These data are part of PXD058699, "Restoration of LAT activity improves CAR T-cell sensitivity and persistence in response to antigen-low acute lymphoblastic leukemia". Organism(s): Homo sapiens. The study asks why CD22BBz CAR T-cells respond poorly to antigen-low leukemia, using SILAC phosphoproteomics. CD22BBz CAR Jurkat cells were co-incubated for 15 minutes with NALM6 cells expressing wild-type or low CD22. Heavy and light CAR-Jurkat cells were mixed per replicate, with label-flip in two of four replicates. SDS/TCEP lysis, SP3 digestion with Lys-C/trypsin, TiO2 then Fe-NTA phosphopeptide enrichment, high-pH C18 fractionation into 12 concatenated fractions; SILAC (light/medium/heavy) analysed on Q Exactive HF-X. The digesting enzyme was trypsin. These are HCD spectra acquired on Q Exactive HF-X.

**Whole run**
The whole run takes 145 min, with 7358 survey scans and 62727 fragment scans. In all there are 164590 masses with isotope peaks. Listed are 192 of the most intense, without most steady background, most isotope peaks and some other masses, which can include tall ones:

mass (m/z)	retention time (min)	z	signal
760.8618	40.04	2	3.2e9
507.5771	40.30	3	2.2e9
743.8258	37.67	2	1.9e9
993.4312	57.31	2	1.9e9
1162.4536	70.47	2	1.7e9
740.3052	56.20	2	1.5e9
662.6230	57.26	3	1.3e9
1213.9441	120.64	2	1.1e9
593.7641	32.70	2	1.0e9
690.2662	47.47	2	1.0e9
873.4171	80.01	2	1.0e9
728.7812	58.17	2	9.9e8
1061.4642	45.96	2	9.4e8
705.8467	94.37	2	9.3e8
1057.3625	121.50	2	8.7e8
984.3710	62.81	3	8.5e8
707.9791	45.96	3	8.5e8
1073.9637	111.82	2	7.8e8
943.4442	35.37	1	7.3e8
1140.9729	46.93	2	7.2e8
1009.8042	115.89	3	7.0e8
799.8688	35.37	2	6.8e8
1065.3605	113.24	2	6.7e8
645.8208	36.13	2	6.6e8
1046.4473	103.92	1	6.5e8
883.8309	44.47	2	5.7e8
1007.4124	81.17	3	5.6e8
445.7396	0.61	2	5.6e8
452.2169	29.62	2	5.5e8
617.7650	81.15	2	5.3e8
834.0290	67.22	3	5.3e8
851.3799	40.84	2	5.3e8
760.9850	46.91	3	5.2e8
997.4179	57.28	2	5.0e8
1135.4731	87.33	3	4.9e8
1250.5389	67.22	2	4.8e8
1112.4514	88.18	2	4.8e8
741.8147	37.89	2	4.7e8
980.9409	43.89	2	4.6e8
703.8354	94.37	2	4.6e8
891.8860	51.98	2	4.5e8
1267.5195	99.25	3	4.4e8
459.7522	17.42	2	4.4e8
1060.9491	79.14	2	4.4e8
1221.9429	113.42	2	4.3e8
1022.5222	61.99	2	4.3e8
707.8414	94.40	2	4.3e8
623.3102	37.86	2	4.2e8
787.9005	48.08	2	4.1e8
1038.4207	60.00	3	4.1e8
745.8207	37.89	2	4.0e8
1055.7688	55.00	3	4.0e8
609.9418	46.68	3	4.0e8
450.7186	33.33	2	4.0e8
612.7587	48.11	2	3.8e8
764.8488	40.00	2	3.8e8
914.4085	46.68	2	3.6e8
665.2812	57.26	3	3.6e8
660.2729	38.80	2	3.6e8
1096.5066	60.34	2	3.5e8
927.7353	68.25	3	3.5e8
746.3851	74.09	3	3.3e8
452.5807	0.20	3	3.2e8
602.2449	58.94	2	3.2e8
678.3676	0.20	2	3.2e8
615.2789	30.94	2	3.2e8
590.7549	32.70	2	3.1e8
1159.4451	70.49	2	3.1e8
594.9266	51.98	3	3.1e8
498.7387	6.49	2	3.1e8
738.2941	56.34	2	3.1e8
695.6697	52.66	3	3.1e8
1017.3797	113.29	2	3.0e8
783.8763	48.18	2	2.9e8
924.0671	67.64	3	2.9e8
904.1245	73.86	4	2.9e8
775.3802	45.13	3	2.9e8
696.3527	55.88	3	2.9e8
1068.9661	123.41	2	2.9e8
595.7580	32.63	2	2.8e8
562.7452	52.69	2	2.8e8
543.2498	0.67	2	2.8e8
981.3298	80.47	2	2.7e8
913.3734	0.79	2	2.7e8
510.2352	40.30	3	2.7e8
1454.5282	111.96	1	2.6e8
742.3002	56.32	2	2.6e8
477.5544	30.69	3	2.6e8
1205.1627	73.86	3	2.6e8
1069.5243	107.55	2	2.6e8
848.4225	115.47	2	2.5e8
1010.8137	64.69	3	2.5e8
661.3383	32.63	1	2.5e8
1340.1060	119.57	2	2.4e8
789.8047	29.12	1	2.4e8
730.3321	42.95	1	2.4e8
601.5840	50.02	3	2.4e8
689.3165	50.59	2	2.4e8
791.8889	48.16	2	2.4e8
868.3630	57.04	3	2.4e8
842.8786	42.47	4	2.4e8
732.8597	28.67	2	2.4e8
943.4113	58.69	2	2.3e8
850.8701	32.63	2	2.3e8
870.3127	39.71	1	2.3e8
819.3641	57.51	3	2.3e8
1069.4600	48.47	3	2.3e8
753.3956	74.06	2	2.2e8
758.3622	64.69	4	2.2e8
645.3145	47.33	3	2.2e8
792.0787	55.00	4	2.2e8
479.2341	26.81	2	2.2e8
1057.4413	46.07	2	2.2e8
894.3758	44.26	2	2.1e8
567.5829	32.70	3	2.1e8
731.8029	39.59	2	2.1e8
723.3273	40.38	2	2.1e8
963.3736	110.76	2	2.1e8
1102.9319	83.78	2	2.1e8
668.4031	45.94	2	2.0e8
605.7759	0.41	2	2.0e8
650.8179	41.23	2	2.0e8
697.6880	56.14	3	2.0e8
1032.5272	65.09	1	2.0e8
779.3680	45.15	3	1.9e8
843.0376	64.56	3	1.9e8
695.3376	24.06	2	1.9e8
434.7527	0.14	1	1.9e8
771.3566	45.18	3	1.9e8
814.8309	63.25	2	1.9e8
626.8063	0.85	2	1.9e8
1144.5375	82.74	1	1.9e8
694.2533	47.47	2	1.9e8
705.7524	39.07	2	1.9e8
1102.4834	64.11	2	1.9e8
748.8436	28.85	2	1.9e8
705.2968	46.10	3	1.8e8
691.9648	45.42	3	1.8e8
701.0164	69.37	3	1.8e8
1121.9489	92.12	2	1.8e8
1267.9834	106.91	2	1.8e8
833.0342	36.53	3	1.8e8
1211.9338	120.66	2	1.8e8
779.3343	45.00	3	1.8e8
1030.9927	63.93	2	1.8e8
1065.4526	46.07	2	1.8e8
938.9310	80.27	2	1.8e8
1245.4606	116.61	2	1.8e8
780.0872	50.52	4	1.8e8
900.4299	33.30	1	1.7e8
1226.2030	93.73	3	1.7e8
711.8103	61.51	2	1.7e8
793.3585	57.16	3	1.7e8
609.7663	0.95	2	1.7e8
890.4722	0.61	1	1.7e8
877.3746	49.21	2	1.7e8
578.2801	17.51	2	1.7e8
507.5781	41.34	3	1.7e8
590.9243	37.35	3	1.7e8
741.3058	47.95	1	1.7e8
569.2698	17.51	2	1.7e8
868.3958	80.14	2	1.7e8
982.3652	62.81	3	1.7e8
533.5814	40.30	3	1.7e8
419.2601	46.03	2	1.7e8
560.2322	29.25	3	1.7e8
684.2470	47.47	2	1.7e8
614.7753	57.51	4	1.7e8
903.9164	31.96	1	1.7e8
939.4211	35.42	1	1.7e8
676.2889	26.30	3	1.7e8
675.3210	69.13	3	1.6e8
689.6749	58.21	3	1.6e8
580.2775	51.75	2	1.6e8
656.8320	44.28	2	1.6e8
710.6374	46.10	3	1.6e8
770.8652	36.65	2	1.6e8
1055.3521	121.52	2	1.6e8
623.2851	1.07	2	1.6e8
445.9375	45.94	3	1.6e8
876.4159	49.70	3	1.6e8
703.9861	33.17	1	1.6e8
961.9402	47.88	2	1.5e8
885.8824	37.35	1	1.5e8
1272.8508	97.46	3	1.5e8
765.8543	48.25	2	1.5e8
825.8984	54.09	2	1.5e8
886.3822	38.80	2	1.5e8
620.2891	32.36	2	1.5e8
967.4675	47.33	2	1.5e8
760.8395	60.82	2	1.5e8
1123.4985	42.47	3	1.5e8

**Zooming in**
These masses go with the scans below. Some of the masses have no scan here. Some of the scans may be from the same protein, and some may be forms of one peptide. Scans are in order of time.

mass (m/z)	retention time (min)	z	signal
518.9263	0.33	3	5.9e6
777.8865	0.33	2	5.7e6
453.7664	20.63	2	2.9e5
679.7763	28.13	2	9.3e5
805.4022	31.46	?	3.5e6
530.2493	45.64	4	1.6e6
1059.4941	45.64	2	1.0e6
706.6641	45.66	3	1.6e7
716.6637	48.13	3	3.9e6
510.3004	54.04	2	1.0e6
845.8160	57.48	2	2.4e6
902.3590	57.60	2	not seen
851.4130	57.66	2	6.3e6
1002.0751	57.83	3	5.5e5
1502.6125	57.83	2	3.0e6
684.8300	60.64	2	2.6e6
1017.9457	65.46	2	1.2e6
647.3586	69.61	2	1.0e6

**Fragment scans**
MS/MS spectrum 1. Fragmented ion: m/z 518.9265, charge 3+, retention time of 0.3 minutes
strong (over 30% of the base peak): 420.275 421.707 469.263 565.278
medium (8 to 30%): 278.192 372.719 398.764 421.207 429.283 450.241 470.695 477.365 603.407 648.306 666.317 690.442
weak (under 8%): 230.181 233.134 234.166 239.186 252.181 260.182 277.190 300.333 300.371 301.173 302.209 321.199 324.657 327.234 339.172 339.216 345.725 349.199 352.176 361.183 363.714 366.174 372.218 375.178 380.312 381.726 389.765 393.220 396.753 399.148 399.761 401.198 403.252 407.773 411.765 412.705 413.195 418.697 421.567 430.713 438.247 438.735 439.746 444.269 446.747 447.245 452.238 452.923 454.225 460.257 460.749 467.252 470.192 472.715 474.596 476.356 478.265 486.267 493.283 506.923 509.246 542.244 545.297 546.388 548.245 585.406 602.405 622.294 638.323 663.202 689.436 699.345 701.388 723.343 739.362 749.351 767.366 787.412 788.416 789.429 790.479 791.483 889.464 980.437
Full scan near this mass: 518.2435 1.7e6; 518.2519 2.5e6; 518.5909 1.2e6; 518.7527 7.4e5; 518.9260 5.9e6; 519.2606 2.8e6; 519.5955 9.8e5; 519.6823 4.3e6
Candidate peptides:
1) R[+6.0201]ASEDTTSGS[+79.9663]PPK[+4.0251]K[+4.0251], 85%
Labelled peaks: 234.166 = b2, 239.186 = y4²⁺, 302.209 = y6-H3PO4²⁺, 321.199 = b3, 324.657 = b6-H2O²⁺, 327.234 = int(PPK[+4.0251]), 345.725 = y7-H3PO4²⁺, 375.178 = b7-H2O²⁺, 380.312 = y3, 418.697 = b8-H2O²⁺, 450.241 = b4, 477.365 = y4, 486.267 = p-H3PO4³⁺, 546.388 = y5-H3PO4, 548.245 = b5-NH3, 603.407 = y6-H3PO4, 638.323 = a6, 648.306 = b6-H2O, 666.317 = b6, 690.442 = y7-H3PO4, 701.388 = y6, 749.351 = b7-H2O, 767.366 = b7, 788.416 = y7, 791.483 = y8-H3PO4, 889.464 = y8, 980.437 = b10-H3PO4

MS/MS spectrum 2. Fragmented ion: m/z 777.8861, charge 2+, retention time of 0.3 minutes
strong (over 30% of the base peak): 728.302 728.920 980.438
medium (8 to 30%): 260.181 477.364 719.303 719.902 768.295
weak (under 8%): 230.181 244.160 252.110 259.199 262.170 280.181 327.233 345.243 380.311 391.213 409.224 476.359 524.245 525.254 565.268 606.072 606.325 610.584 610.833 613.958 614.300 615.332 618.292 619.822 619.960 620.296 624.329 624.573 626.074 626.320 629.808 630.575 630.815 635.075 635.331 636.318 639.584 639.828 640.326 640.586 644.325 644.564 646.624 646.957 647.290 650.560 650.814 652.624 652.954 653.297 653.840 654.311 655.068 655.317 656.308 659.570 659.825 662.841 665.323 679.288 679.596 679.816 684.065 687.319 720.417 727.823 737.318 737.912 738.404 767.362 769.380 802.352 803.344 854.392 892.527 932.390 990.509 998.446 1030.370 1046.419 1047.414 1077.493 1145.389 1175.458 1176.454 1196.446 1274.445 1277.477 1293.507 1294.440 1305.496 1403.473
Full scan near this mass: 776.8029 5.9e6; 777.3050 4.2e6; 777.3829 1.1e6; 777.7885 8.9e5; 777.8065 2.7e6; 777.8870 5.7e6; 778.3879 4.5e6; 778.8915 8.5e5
The same neutral mass as scan 1, in a different charge state and at about the same time. Recurring here: that scan's b7, y3 and y4.
Candidate peptides:
1) R[+6.0201]ASEDTTSGS[+79.9663]PPK[+4.0251]K[+4.0251], 60%
Labelled peaks: 380.311 = y3, 477.364 = y4, 565.268 = b5, 653.840 = b13-H3PO4²⁺, 767.362 = b7, 769.380 = p-NH3²⁺, 854.392 = b8, 892.527 = y9-H3PO4, 980.438 = b10-H3PO4, 990.509 = y9, 1077.493 = b11-H3PO4, 1175.458 = b11

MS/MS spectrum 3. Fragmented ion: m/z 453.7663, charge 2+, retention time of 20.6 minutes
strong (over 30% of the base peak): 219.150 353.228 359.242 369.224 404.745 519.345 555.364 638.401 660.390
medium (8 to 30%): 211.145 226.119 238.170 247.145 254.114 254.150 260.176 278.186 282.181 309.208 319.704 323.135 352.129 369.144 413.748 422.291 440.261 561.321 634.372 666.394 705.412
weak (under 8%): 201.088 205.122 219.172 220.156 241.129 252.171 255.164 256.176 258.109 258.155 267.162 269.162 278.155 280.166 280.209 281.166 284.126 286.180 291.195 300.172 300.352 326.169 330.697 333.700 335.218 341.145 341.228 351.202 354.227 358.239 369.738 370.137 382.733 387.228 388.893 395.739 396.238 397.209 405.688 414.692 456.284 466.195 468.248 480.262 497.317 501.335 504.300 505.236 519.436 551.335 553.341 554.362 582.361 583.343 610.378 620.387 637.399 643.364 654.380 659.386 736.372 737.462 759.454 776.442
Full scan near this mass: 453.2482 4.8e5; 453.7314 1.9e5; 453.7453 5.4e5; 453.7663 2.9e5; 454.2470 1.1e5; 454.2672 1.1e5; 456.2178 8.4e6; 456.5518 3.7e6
Candidate peptides:
1) FVVGSHVR[+6.0201], 98%
Labelled peaks: 219.150 = a2, 220.156 = a2 iso1, 247.145 = b2, 280.209 = y2, 281.166 = y5²⁺, 330.697 = y6²⁺, 504.300 = y4, 561.321 = y5, 643.364 = y6-NH3, 660.390 = y6, 759.454 = y7

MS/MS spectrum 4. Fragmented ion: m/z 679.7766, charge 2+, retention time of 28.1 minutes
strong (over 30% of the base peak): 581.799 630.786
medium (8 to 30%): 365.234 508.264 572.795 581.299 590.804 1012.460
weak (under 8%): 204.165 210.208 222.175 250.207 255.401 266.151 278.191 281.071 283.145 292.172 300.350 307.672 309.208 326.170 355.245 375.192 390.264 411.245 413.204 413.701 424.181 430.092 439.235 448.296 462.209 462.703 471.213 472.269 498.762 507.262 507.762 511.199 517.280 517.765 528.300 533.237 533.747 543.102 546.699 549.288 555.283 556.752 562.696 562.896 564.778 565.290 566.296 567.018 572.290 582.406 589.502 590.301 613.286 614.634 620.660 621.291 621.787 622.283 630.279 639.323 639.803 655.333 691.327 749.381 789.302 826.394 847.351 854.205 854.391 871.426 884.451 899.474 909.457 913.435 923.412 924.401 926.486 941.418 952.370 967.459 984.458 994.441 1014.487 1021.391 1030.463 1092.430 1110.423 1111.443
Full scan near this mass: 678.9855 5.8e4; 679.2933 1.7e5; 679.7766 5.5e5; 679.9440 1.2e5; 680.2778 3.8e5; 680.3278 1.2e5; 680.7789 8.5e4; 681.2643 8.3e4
Candidate peptides:
1) R[+6.0201]EFS[+79.9663]GGS[+79.9663]YSAK[+4.0251], 95%
Labelled peaks: 204.165 = y2-H2O, 222.175 = y2, 283.145 = b5-H3PO4²⁺, 292.172 = b2, 309.208 = y3, 411.245 = a3, 439.235 = b3, 472.269 = y4, 508.264 = b4-H3PO4, 565.290 = b5-H3PO4, 630.786 = p-H3PO4²⁺, 655.333 = y7-H3PO4, 789.302 = b7-H3PO4, 952.370 = b8-H3PO4, 1110.423 = b10-H3PO4

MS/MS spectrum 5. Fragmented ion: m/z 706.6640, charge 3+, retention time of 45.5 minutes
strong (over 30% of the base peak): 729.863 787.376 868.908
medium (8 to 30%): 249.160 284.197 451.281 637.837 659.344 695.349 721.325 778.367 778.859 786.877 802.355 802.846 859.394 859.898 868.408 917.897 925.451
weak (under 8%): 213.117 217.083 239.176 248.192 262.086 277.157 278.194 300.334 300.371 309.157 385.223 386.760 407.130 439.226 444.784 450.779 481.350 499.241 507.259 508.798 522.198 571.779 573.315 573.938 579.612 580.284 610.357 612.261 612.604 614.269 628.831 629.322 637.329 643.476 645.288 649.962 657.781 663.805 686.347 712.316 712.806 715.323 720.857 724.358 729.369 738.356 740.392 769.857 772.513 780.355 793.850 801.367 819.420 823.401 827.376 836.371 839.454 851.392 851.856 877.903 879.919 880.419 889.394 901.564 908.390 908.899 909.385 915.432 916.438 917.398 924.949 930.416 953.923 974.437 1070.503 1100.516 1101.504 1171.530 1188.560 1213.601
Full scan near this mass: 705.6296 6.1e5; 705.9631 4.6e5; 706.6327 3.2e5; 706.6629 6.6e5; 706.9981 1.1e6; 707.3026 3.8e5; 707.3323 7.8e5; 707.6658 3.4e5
Candidate peptides:
1) GLLYDS[+79.9663]DEEDEER[+6.0201]PAR[+6.0201]K[+4.0251], 99%
Labelled peaks: 249.160 = int(LY-CO), 277.157 = int(LY), 284.197 = b3, 386.760 = y6²⁺, 451.281 = y7²⁺, 481.350 = y4, 508.798 = y8²⁺, 573.315 = y9²⁺, 628.831 = y10-H2O²⁺, 629.322 = y10-NH3²⁺, 637.837 = y10²⁺, 643.476 = y5, 649.962 = y15³⁺, 686.347 = y11-H2O²⁺, 695.349 = y11²⁺, 729.863 = y12-H3PO4²⁺, 769.857 = y12-H2O²⁺, 772.513 = y6, 778.859 = y12²⁺, 787.376 = y13-H3PO4²⁺, 836.371 = y13²⁺, 868.908 = y14-H3PO4²⁺, 901.564 = y7, 908.899 = y14-H2O²⁺, 909.385 = y14-NH3²⁺, 917.897 = y14²⁺, 925.451 = y15-H3PO4²⁺, 974.437 = y15²⁺

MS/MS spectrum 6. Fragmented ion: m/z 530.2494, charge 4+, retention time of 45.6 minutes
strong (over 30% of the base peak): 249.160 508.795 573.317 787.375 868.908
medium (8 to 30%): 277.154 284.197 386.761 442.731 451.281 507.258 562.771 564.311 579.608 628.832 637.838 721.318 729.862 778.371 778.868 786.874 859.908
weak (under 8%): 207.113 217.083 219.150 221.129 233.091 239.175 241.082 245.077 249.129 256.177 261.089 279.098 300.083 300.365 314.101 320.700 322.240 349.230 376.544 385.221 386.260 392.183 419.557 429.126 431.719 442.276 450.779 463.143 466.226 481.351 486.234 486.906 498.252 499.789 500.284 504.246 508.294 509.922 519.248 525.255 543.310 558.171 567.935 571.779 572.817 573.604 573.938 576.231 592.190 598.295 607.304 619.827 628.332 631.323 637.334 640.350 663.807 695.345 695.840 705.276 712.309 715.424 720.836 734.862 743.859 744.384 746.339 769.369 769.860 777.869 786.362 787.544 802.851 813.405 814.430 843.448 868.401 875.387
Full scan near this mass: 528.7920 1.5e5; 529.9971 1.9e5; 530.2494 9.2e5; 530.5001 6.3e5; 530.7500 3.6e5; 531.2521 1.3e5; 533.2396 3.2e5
Same neutral mass as scan 5, at another charge and at about the same time. Shared peaks include that scan's b3, y4, y6²⁺, y7²⁺, y8²⁺, y9²⁺, y10²⁺ and y11²⁺.
Candidate peptides:
1) GLLYDS[+79.9663]DEEDEER[+6.0201]PAR[+6.0201]K[+4.0251], 99%
Labelled peaks: 217.083 = int(DE-CO), 245.077 = int(DE), 249.160 = int(LY-CO), 277.154 = int(LY), 279.098 = int(YD), 284.197 = b3, 322.240 = y5²⁺, 386.761 = y6²⁺, 392.183 = int(LYD), 442.276 = y7-H2O²⁺, 451.281 = y7²⁺, 481.351 = y4, 499.789 = y8-H2O²⁺, 500.284 = y8-NH3²⁺, 508.795 = y8²⁺, 564.311 = y9-H2O²⁺, 573.317 = y9²⁺, 628.832 = y10-H2O²⁺, 637.838 = y10²⁺, 695.345 = y11²⁺, 695.840 = y11²⁺ iso1, 729.862 = y12-H3PO4²⁺, 746.339 = b7-H3PO4, 787.375 = y13-H3PO4²⁺, 868.908 = y14-H3PO4²⁺, 875.387 = b8-H3PO4

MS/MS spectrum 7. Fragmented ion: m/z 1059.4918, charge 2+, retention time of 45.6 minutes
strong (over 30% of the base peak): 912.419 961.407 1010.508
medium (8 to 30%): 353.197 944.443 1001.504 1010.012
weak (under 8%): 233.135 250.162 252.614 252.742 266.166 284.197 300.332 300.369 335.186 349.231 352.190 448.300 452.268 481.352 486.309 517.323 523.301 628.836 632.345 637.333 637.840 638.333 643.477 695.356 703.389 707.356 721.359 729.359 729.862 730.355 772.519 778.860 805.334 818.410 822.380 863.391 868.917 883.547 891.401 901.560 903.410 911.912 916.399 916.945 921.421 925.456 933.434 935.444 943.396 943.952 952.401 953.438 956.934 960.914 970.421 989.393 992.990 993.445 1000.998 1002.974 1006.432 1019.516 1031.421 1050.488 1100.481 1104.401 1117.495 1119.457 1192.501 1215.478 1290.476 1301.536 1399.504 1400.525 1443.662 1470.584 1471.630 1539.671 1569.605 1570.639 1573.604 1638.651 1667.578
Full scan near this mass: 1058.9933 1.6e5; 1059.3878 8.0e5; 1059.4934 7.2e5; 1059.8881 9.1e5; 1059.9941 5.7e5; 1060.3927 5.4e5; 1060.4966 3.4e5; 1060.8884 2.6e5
Same neutral mass as scan 6, in a different charge state and at about the same time. Recurring here: scan 6's b3, y4, y10²⁺ and y11²⁺.
Candidate peptides:
1) GLLYDS[+79.9663]DEEDEER[+6.0201]PAR[+6.0201]K[+4.0251], 75%
Labelled peaks: 284.197 = b3, 481.352 = y4, 628.836 = y10-H2O²⁺, 637.840 = y10²⁺, 643.477 = y5, 695.356 = y11²⁺, 729.862 = y12-H3PO4²⁺, 772.519 = y6, 778.860 = y12²⁺, 868.917 = y14-H3PO4²⁺, 883.547 = y7-H2O, 901.560 = y7, 925.456 = y15-H3PO4²⁺, 935.444 = b16-H3PO4²⁺, 1010.508 = p-H3PO4²⁺, 1050.488 = p-H2O²⁺, 1119.457 = b10-H3PO4, 1539.671 = b13-H3PO4

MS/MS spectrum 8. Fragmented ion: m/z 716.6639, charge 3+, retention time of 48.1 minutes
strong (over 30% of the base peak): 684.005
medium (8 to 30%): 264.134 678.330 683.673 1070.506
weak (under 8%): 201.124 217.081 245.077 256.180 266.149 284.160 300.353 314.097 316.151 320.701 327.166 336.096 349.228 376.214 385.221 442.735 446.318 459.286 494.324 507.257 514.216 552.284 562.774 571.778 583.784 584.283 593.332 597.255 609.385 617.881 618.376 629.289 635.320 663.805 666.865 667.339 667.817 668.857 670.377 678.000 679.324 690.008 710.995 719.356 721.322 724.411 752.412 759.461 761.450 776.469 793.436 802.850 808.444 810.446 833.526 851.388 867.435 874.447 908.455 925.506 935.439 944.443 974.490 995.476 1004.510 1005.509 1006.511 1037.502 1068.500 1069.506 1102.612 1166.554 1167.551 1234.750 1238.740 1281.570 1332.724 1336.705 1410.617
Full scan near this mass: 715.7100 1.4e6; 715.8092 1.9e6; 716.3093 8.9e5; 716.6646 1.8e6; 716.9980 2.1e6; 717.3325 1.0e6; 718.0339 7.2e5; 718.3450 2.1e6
Candidate peptides:
1) R[+6.0201]GLLYDS[+79.9663]DEEDEER[+6.0201]PAR[+6.0201], 99%
Labelled peaks: 217.081 = int(DE-CO), 245.077 = int(DE), 256.180 = y4²⁺, 320.701 = y5²⁺, 349.228 = y3, 376.214 = y6-H2O²⁺, 385.221 = y6²⁺, 442.735 = y7²⁺, 446.318 = b4, 494.324 = y4-NH3, 507.257 = y8²⁺, 562.774 = y9-H2O²⁺, 571.778 = y9²⁺, 609.385 = b5, 629.289 = y10²⁺, 663.805 = y11-H3PO4²⁺, 684.005 = p-H3PO4³⁺, 710.995 = p-NH3³⁺, 721.322 = y12-H3PO4²⁺, 724.411 = b6, 752.412 = y6-NH3, 793.436 = b7-H3PO4, 802.850 = y13-H3PO4²⁺, 851.388 = b14-H3PO4²⁺, 867.435 = y7-NH3, 908.455 = b8-H3PO4, 935.439 = b16-H3PO4²⁺, 944.443 = y16-H3PO4²⁺, 1037.502 = b9-H3PO4, 1166.554 = b10-H3PO4, 1281.570 = b11-H3PO4, 1410.617 = b12-H3PO4

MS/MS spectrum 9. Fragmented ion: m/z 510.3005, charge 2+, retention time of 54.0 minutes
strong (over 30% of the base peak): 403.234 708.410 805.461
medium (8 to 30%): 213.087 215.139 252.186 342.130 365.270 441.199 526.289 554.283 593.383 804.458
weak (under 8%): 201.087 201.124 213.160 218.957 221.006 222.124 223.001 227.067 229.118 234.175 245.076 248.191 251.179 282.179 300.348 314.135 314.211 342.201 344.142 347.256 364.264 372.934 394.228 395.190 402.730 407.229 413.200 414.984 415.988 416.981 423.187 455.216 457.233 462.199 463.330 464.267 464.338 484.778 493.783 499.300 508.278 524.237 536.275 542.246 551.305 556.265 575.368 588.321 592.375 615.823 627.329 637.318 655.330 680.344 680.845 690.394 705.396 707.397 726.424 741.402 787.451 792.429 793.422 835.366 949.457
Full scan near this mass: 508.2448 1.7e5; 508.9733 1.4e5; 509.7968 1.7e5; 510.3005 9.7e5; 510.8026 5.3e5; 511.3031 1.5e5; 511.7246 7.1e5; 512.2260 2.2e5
Candidate peptides:
1) TLPDEVLTK[+4.0251], 99%
Labelled peaks: 201.124 = int(EV-CO), 213.087 = int(PD), 213.160 = int(VL), 215.139 = b2, 227.067 = int(DE-H2O), 229.118 = int(EV), 234.175 = y2-H2O, 245.076 = int(DE), 252.186 = y2, 342.130 = int(PDE), 342.201 = int(EVL), 347.256 = y3-H2O, 365.270 = y3, 394.228 = y7-H2O²⁺, 403.234 = y7²⁺, 441.199 = int(PDEV), 455.216 = int(LPDE), 457.233 = int(DEVL), 464.338 = y4, 554.283 = int(PDEVL), 556.265 = b5, 575.368 = y5-H2O, 593.383 = y5, 637.318 = b6-H2O, 655.330 = b6, 690.394 = y6-H2O, 708.410 = y6, 787.451 = y7-H2O, 805.461 = y7

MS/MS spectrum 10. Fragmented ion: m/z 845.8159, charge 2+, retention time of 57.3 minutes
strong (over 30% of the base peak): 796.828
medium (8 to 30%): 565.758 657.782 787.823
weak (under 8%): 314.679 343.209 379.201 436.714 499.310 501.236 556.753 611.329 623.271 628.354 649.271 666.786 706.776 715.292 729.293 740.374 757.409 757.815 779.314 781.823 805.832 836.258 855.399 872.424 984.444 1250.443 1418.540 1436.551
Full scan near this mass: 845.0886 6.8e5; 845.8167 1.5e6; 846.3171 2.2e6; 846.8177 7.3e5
Candidate peptides:
1) YDS[+79.9663]DEEDEERPAR, 99%
Labelled peaks: 343.209 = y3, 379.201 = y6²⁺, 436.714 = y7²⁺, 499.310 = y4, 501.236 = y8²⁺, 556.753 = y9-H2O²⁺, 565.758 = y9²⁺, 611.329 = y5-NH3, 623.271 = y10²⁺, 628.354 = y5, 657.782 = y11-H3PO4²⁺, 706.776 = y11²⁺, 715.292 = y12-H3PO4²⁺, 740.374 = y6-NH3, 796.828 = p-H3PO4²⁺, 836.258 = b7-H3PO4, 855.399 = y7-NH3, 872.424 = y7, 984.444 = y8-NH3, 1250.443 = b10-H3PO4, 1418.540 = b12-H3PO4

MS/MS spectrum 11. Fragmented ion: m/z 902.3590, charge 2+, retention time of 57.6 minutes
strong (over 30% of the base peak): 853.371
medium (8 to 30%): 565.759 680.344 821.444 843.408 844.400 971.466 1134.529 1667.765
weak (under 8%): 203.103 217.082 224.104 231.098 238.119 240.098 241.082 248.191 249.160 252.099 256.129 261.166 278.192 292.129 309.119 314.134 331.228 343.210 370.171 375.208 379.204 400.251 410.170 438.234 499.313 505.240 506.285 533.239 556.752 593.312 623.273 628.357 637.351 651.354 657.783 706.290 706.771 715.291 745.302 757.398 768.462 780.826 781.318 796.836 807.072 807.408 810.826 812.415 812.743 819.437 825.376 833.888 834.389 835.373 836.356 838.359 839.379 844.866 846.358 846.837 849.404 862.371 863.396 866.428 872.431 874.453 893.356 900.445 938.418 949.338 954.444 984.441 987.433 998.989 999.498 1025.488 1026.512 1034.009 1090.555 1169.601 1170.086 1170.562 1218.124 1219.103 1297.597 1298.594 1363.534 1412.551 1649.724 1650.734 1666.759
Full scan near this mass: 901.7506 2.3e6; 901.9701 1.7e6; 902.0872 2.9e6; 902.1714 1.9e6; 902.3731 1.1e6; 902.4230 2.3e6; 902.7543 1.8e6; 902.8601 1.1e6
Compared with scan 10, the neutral mass is about 113.09 Da heavier. The peaks in common include that scan's y3, y4, y5, y7, y9²⁺, y10²⁺ and y11²⁺.
Candidate peptides:
1) LYDS[+79.9663]DEEDEERPAR, 99%
Labelled peaks: 249.160 = a2, 343.210 = y3, 499.313 = y4, 556.752 = y9-H2O²⁺, 565.759 = y9²⁺, 623.273 = y10²⁺, 628.357 = y5, 657.783 = y11-H3PO4²⁺, 706.771 = y11²⁺, 715.291 = y12-H3PO4²⁺, 757.398 = y6, 796.836 = y13-H3PO4²⁺, 853.371 = p-H3PO4²⁺, 872.431 = y7, 893.356 = p-H2O²⁺, 949.338 = b8-H3PO4, 984.441 = y8-NH3, 1363.534 = b11-H3PO4, 1412.551 = y11

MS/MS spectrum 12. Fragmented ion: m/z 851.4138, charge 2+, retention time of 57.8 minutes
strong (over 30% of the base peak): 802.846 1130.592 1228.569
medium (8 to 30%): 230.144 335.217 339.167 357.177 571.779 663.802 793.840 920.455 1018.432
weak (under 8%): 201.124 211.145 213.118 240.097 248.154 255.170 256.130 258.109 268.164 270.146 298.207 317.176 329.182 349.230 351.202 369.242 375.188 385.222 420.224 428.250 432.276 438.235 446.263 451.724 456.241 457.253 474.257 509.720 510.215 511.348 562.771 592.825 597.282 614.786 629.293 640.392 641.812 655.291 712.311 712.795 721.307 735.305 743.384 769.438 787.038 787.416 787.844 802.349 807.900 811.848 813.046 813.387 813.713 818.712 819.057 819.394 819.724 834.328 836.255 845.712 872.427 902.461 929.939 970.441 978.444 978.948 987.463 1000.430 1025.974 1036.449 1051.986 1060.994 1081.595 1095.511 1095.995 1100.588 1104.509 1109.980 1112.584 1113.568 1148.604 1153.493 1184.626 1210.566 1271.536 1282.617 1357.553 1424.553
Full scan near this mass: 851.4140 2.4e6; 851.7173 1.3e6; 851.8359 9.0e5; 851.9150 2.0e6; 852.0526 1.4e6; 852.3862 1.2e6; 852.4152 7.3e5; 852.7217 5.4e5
Candidate peptides:
1) VTSSVPLPSGSTSS[+79.9663]PGR[+6.0201], 60%
2) VTSSVPLPSGSTS[+79.9663]SPGR[+6.0201], 10%
3) VTSSVPLPSGS[+79.9663]TSSPGR[+6.0201], 5%
4) VTSSVPLPS[+79.9663]GSTSSPGR[+6.0201], 5%
The site of the modification is ambiguous.
Labelled peaks, assuming the first: 201.124 = b2, 270.146 = b3-H2O, 335.217 = y3, 357.177 = b4-H2O, 375.188 = b4, 446.263 = a5, 456.241 = b5-H2O, 474.257 = b5, 509.720 = y10²⁺, 614.786 = y12²⁺, 920.455 = y10-H3PO4, 1018.432 = y10, 1130.592 = y12-H3PO4, 1210.566 = y12-H2O, 1228.569 = y12

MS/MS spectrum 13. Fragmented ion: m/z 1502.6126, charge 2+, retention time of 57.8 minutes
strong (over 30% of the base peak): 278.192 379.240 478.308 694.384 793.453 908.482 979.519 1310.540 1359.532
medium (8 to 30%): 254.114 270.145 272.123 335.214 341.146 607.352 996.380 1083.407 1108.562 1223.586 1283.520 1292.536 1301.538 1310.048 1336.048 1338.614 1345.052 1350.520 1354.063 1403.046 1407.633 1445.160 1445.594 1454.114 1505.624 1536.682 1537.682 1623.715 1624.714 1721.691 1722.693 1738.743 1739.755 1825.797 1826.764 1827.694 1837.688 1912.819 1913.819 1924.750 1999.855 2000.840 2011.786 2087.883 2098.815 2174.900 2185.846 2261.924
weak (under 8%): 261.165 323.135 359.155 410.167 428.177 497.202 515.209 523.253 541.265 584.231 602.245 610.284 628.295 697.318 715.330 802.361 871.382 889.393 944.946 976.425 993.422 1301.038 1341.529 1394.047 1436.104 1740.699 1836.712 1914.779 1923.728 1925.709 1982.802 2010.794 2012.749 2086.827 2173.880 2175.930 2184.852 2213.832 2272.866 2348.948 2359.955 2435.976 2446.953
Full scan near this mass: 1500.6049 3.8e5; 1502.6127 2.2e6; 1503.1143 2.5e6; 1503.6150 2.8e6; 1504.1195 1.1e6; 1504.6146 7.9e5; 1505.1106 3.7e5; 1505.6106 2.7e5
Candidate peptides:
1) VTSPSSSSSSSSSDSES[+79.9663]DDEADVSEVTPR[+6.0201], 98%
Labelled peaks: 254.114 = int(SPS-H2O), 261.165 = y2-NH3, 270.145 = b3-H2O, 272.123 = int(SPS), 278.192 = y2, 359.155 = int(SPSS), 379.240 = y3, 478.308 = y4, 541.265 = b6-H2O, 607.352 = y5, 628.295 = b7-H2O, 694.384 = y6, 715.330 = b8-H2O, 793.453 = y7, 802.361 = b9-H2O, 889.393 = b10-H2O, 908.482 = y8, 976.425 = b11-H2O, 979.519 = y9, 1108.562 = y10, 1223.586 = y11, 1283.520 = b14, 1310.048 = y26-H3PO4²⁺, 1338.614 = y12, 1350.520 = y26-NH3²⁺, 1394.047 = y27-NH3²⁺, 1407.633 = y13-H3PO4, 1505.624 = y13, 1536.682 = y14-H3PO4, 1537.682 = y14-H3PO4 iso1, 1623.715 = y15-H3PO4, 1624.714 = y15-H3PO4 iso1, 1721.691 = y15, 1722.693 = y15 iso1, 1738.743 = y16-H3PO4, 1739.755 = y16-H3PO4 iso1, 1836.712 = y16, 1912.819 = y18-H3PO4, 1913.819 = y18-H3PO4 iso1, 1923.728 = y17, 1999.855 = y19-H3PO4, 2010.794 = y18, 2011.786 = y18 iso1, 2173.880 = y21-H3PO4, 2174.900 = y21-H3PO4 iso1, 2184.852 = y20, 2185.846 = y20 iso1

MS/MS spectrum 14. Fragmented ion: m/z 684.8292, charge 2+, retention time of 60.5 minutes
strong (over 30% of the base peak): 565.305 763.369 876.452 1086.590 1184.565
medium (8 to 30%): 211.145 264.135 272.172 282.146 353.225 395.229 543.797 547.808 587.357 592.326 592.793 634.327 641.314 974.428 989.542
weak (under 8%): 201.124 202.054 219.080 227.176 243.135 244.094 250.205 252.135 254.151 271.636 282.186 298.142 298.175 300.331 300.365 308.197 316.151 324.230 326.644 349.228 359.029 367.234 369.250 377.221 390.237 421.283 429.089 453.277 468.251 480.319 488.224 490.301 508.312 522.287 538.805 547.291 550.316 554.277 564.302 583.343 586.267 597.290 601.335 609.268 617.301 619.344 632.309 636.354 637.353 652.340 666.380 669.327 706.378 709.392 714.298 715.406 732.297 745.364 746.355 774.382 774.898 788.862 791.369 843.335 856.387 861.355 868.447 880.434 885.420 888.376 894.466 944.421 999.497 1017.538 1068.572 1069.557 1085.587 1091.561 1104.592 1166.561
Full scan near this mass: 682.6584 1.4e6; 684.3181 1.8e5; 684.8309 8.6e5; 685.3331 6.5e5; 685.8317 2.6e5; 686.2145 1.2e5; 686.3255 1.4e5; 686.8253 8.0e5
Candidate peptides:
1) SPPLLES[+79.9663]PDATR[+6.0201], 99%
Labelled peaks: 211.145 = int(PL), 227.176 = int(LL), 243.135 = int(LE), 254.151 = a3, 264.135 = b3-H2O, 282.146 = b3, 282.186 = y2, 308.197 = int(PPL), 324.230 = int(PLL), 353.225 = y3, 367.234 = a4, 377.221 = b4-H2O, 395.229 = b4, 421.283 = int(PPLL), 468.251 = y4, 480.319 = a5, 490.301 = b5-H2O, 508.312 = b5, 543.797 = y10-H3PO4²⁺, 547.291 = y5-H2O, 565.305 = y5, 592.326 = y11-H3PO4²⁺, 592.793 = y10²⁺, 619.344 = b6-H2O, 632.309 = y11-H2O²⁺, 634.327 = y6-H3PO4, 637.353 = b6, 641.314 = y11²⁺, 706.378 = b7-H3PO4, 714.298 = y6-H2O, 732.297 = y6, 763.369 = y7-H3PO4, 843.335 = y7-H2O, 861.355 = y7, 876.452 = y8-H3PO4, 974.428 = y8, 989.542 = y9-H3PO4, 1086.590 = y10-H3PO4, 1166.561 = y10-H2O, 1184.565 = y10

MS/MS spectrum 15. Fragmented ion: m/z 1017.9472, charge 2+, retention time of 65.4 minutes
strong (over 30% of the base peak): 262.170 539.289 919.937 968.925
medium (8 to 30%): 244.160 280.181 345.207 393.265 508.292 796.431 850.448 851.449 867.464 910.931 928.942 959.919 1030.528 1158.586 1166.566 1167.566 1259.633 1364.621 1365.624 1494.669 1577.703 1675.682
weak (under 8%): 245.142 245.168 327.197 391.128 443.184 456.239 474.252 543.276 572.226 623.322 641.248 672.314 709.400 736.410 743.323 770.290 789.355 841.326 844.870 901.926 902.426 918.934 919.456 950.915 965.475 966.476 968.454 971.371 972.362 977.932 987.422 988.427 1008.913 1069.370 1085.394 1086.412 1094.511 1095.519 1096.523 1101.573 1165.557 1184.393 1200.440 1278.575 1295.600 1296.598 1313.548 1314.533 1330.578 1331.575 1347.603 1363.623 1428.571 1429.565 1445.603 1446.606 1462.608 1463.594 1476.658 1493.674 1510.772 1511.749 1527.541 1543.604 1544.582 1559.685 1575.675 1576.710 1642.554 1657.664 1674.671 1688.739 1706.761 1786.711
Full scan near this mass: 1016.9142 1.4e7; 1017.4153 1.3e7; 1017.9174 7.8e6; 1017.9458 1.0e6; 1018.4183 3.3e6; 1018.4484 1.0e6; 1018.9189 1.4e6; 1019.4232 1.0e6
Candidate peptides:
1) S[+79.9663]SSM[+15.9949]SSLTGAYASGIPSSSR[+6.0201], 55%
2) SSSM[+15.9949]S[+79.9663]SLTGAYASGIPSSSR[+6.0201], 15%
3) SSSM[+15.9949]SS[+79.9663]LTGAYASGIPSSSR[+6.0201], 10%
The site of the modification is ambiguous.
Labelled peaks, assuming the first: 391.128 = b4-H3PO4, 539.289 = y5, 709.400 = y7, 796.431 = y8, 867.464 = y9, 1030.528 = y10, 1101.573 = y11, 1158.586 = y12, 1259.633 = y13

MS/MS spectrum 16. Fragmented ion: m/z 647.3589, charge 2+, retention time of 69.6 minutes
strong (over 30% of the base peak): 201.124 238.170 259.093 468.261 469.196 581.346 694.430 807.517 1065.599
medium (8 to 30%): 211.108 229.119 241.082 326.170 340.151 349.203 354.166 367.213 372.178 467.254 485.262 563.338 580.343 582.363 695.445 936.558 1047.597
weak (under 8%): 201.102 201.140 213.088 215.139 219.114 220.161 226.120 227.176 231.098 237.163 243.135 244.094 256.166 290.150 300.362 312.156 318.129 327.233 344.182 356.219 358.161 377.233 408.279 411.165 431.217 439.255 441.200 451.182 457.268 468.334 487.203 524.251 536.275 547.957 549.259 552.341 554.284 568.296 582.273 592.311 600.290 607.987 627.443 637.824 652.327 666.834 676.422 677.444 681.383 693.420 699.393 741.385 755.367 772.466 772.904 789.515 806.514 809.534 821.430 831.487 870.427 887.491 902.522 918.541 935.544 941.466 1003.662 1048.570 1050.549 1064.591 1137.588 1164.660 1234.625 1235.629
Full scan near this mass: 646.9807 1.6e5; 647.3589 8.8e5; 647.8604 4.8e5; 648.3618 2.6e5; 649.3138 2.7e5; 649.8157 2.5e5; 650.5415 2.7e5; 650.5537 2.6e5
Candidate peptides:
1) EVEELILTESK[+4.0251], 99%
Labelled peaks: 201.124 = a2, 211.108 = b2-H2O, 213.088 = int(TE-H2O), 215.139 = int(LT), 220.161 = y2-H2O, 227.176 = int(LI), 229.119 = b2, 231.098 = int(TE), 238.170 = y2, 241.082 = int(EE-H2O), 243.135 = int(EL), 259.093 = int(EE), 318.129 = int(TES), 326.170 = int(LTE-H2O), 340.151 = b3-H2O, 344.182 = int(LTE), 349.203 = y3-H2O, 354.166 = int(EEL-H2O), 356.219 = int(ELI), 358.161 = b3, 367.213 = y3, 372.178 = int(EEL), 431.217 = int(LTES), 457.268 = int(ILTE), 468.261 = y4, 469.196 = b4-H2O, 485.262 = int(EELI), 487.203 = b4, 563.338 = y5-H2O, 581.346 = y5, 582.273 = b5-H2O, 600.290 = b5, 676.422 = y6-H2O, 694.430 = y6, 807.517 = y7, 918.541 = y8-H2O, 936.558 = y8, 1047.597 = y9-H2O, 1048.570 = y9-NH3, 1065.599 = y9, 1164.660 = y10

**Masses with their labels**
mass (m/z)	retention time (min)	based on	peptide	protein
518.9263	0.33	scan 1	R[+6.0201]ASEDTTSGS[+79.9663]PPK[+4.0251]K[+4.0251]	API5
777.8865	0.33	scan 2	R[+6.0201]ASEDTTSGS[+79.9663]PPK[+4.0251]K[+4.0251] (uncertain)	API5, if the peptide is right
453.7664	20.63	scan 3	FVVGSHVR[+6.0201]	MCM2
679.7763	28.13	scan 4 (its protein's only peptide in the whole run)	R[+6.0201]EFS[+79.9663]GGS[+79.9663]YSAK[+4.0251]	CDC42BPA (rests on one peptide)
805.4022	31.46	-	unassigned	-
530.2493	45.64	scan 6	GLLYDS[+79.9663]DEEDEER[+6.0201]PAR[+6.0201]K[+4.0251]	MCM2
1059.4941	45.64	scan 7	GLLYDS[+79.9663]DEEDEER[+6.0201]PAR[+6.0201]K[+4.0251] (uncertain)	MCM2, if the peptide is right
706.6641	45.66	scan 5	GLLYDS[+79.9663]DEEDEER[+6.0201]PAR[+6.0201]K[+4.0251]	MCM2
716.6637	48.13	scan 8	R[+6.0201]GLLYDS[+79.9663]DEEDEER[+6.0201]PAR[+6.0201]	MCM2
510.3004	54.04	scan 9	TLPDEVLTK[+4.0251]	API5
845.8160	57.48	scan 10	YDS[+79.9663]DEEDEERPAR	MCM2
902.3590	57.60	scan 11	LYDS[+79.9663]DEEDEERPAR	MCM2
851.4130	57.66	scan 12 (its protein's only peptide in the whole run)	VTSSVPLPSGSTSS[+79.9663]PGR[+6.0201] (site uncertain)	SNX17 (rests on one peptide)
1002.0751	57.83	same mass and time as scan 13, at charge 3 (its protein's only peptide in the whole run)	VTSPSSSSSSSSSDSES[+79.9663]DDEADVSEVTPR[+6.0201]	NDUFV3 (rests on one peptide)
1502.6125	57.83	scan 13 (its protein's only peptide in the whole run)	VTSPSSSSSSSSSDSES[+79.9663]DDEADVSEVTPR[+6.0201]	NDUFV3 (rests on one peptide)
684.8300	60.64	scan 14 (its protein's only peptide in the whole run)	SPPLLES[+79.9663]PDATR[+6.0201]	SNX17 (rests on one peptide)
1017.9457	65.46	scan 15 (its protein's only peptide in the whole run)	S[+79.9663]SSM[+15.9949]SSLTGAYASGIPSSSR[+6.0201] (site uncertain)	POM121 (rests on one peptide)
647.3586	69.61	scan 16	EVEELILTESK[+4.0251]	API5

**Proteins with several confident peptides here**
- Scans 1, 9 and 16: 3 peptides of Apoptosis inhibitor 5 (API5, Q9BZZ5). These scans cover residues 161-180 and 455-468 of its 524 residues. Scan 2 may belong here too.
- Scans 3, 5, 6, 8, 10 and 11: 5 peptides of DNA replication licensing factor MCM2 (MCM2, P49736). These scans cover residues 133-150 and 678-685 of its 904 residues. Scan 7 may belong here too.
- Scans 12 and 14: 2 peptides of Sorting nexin-17 (SNX17, Q15036). These scans cover residues 323-339 and 415-426 of its 470 residues.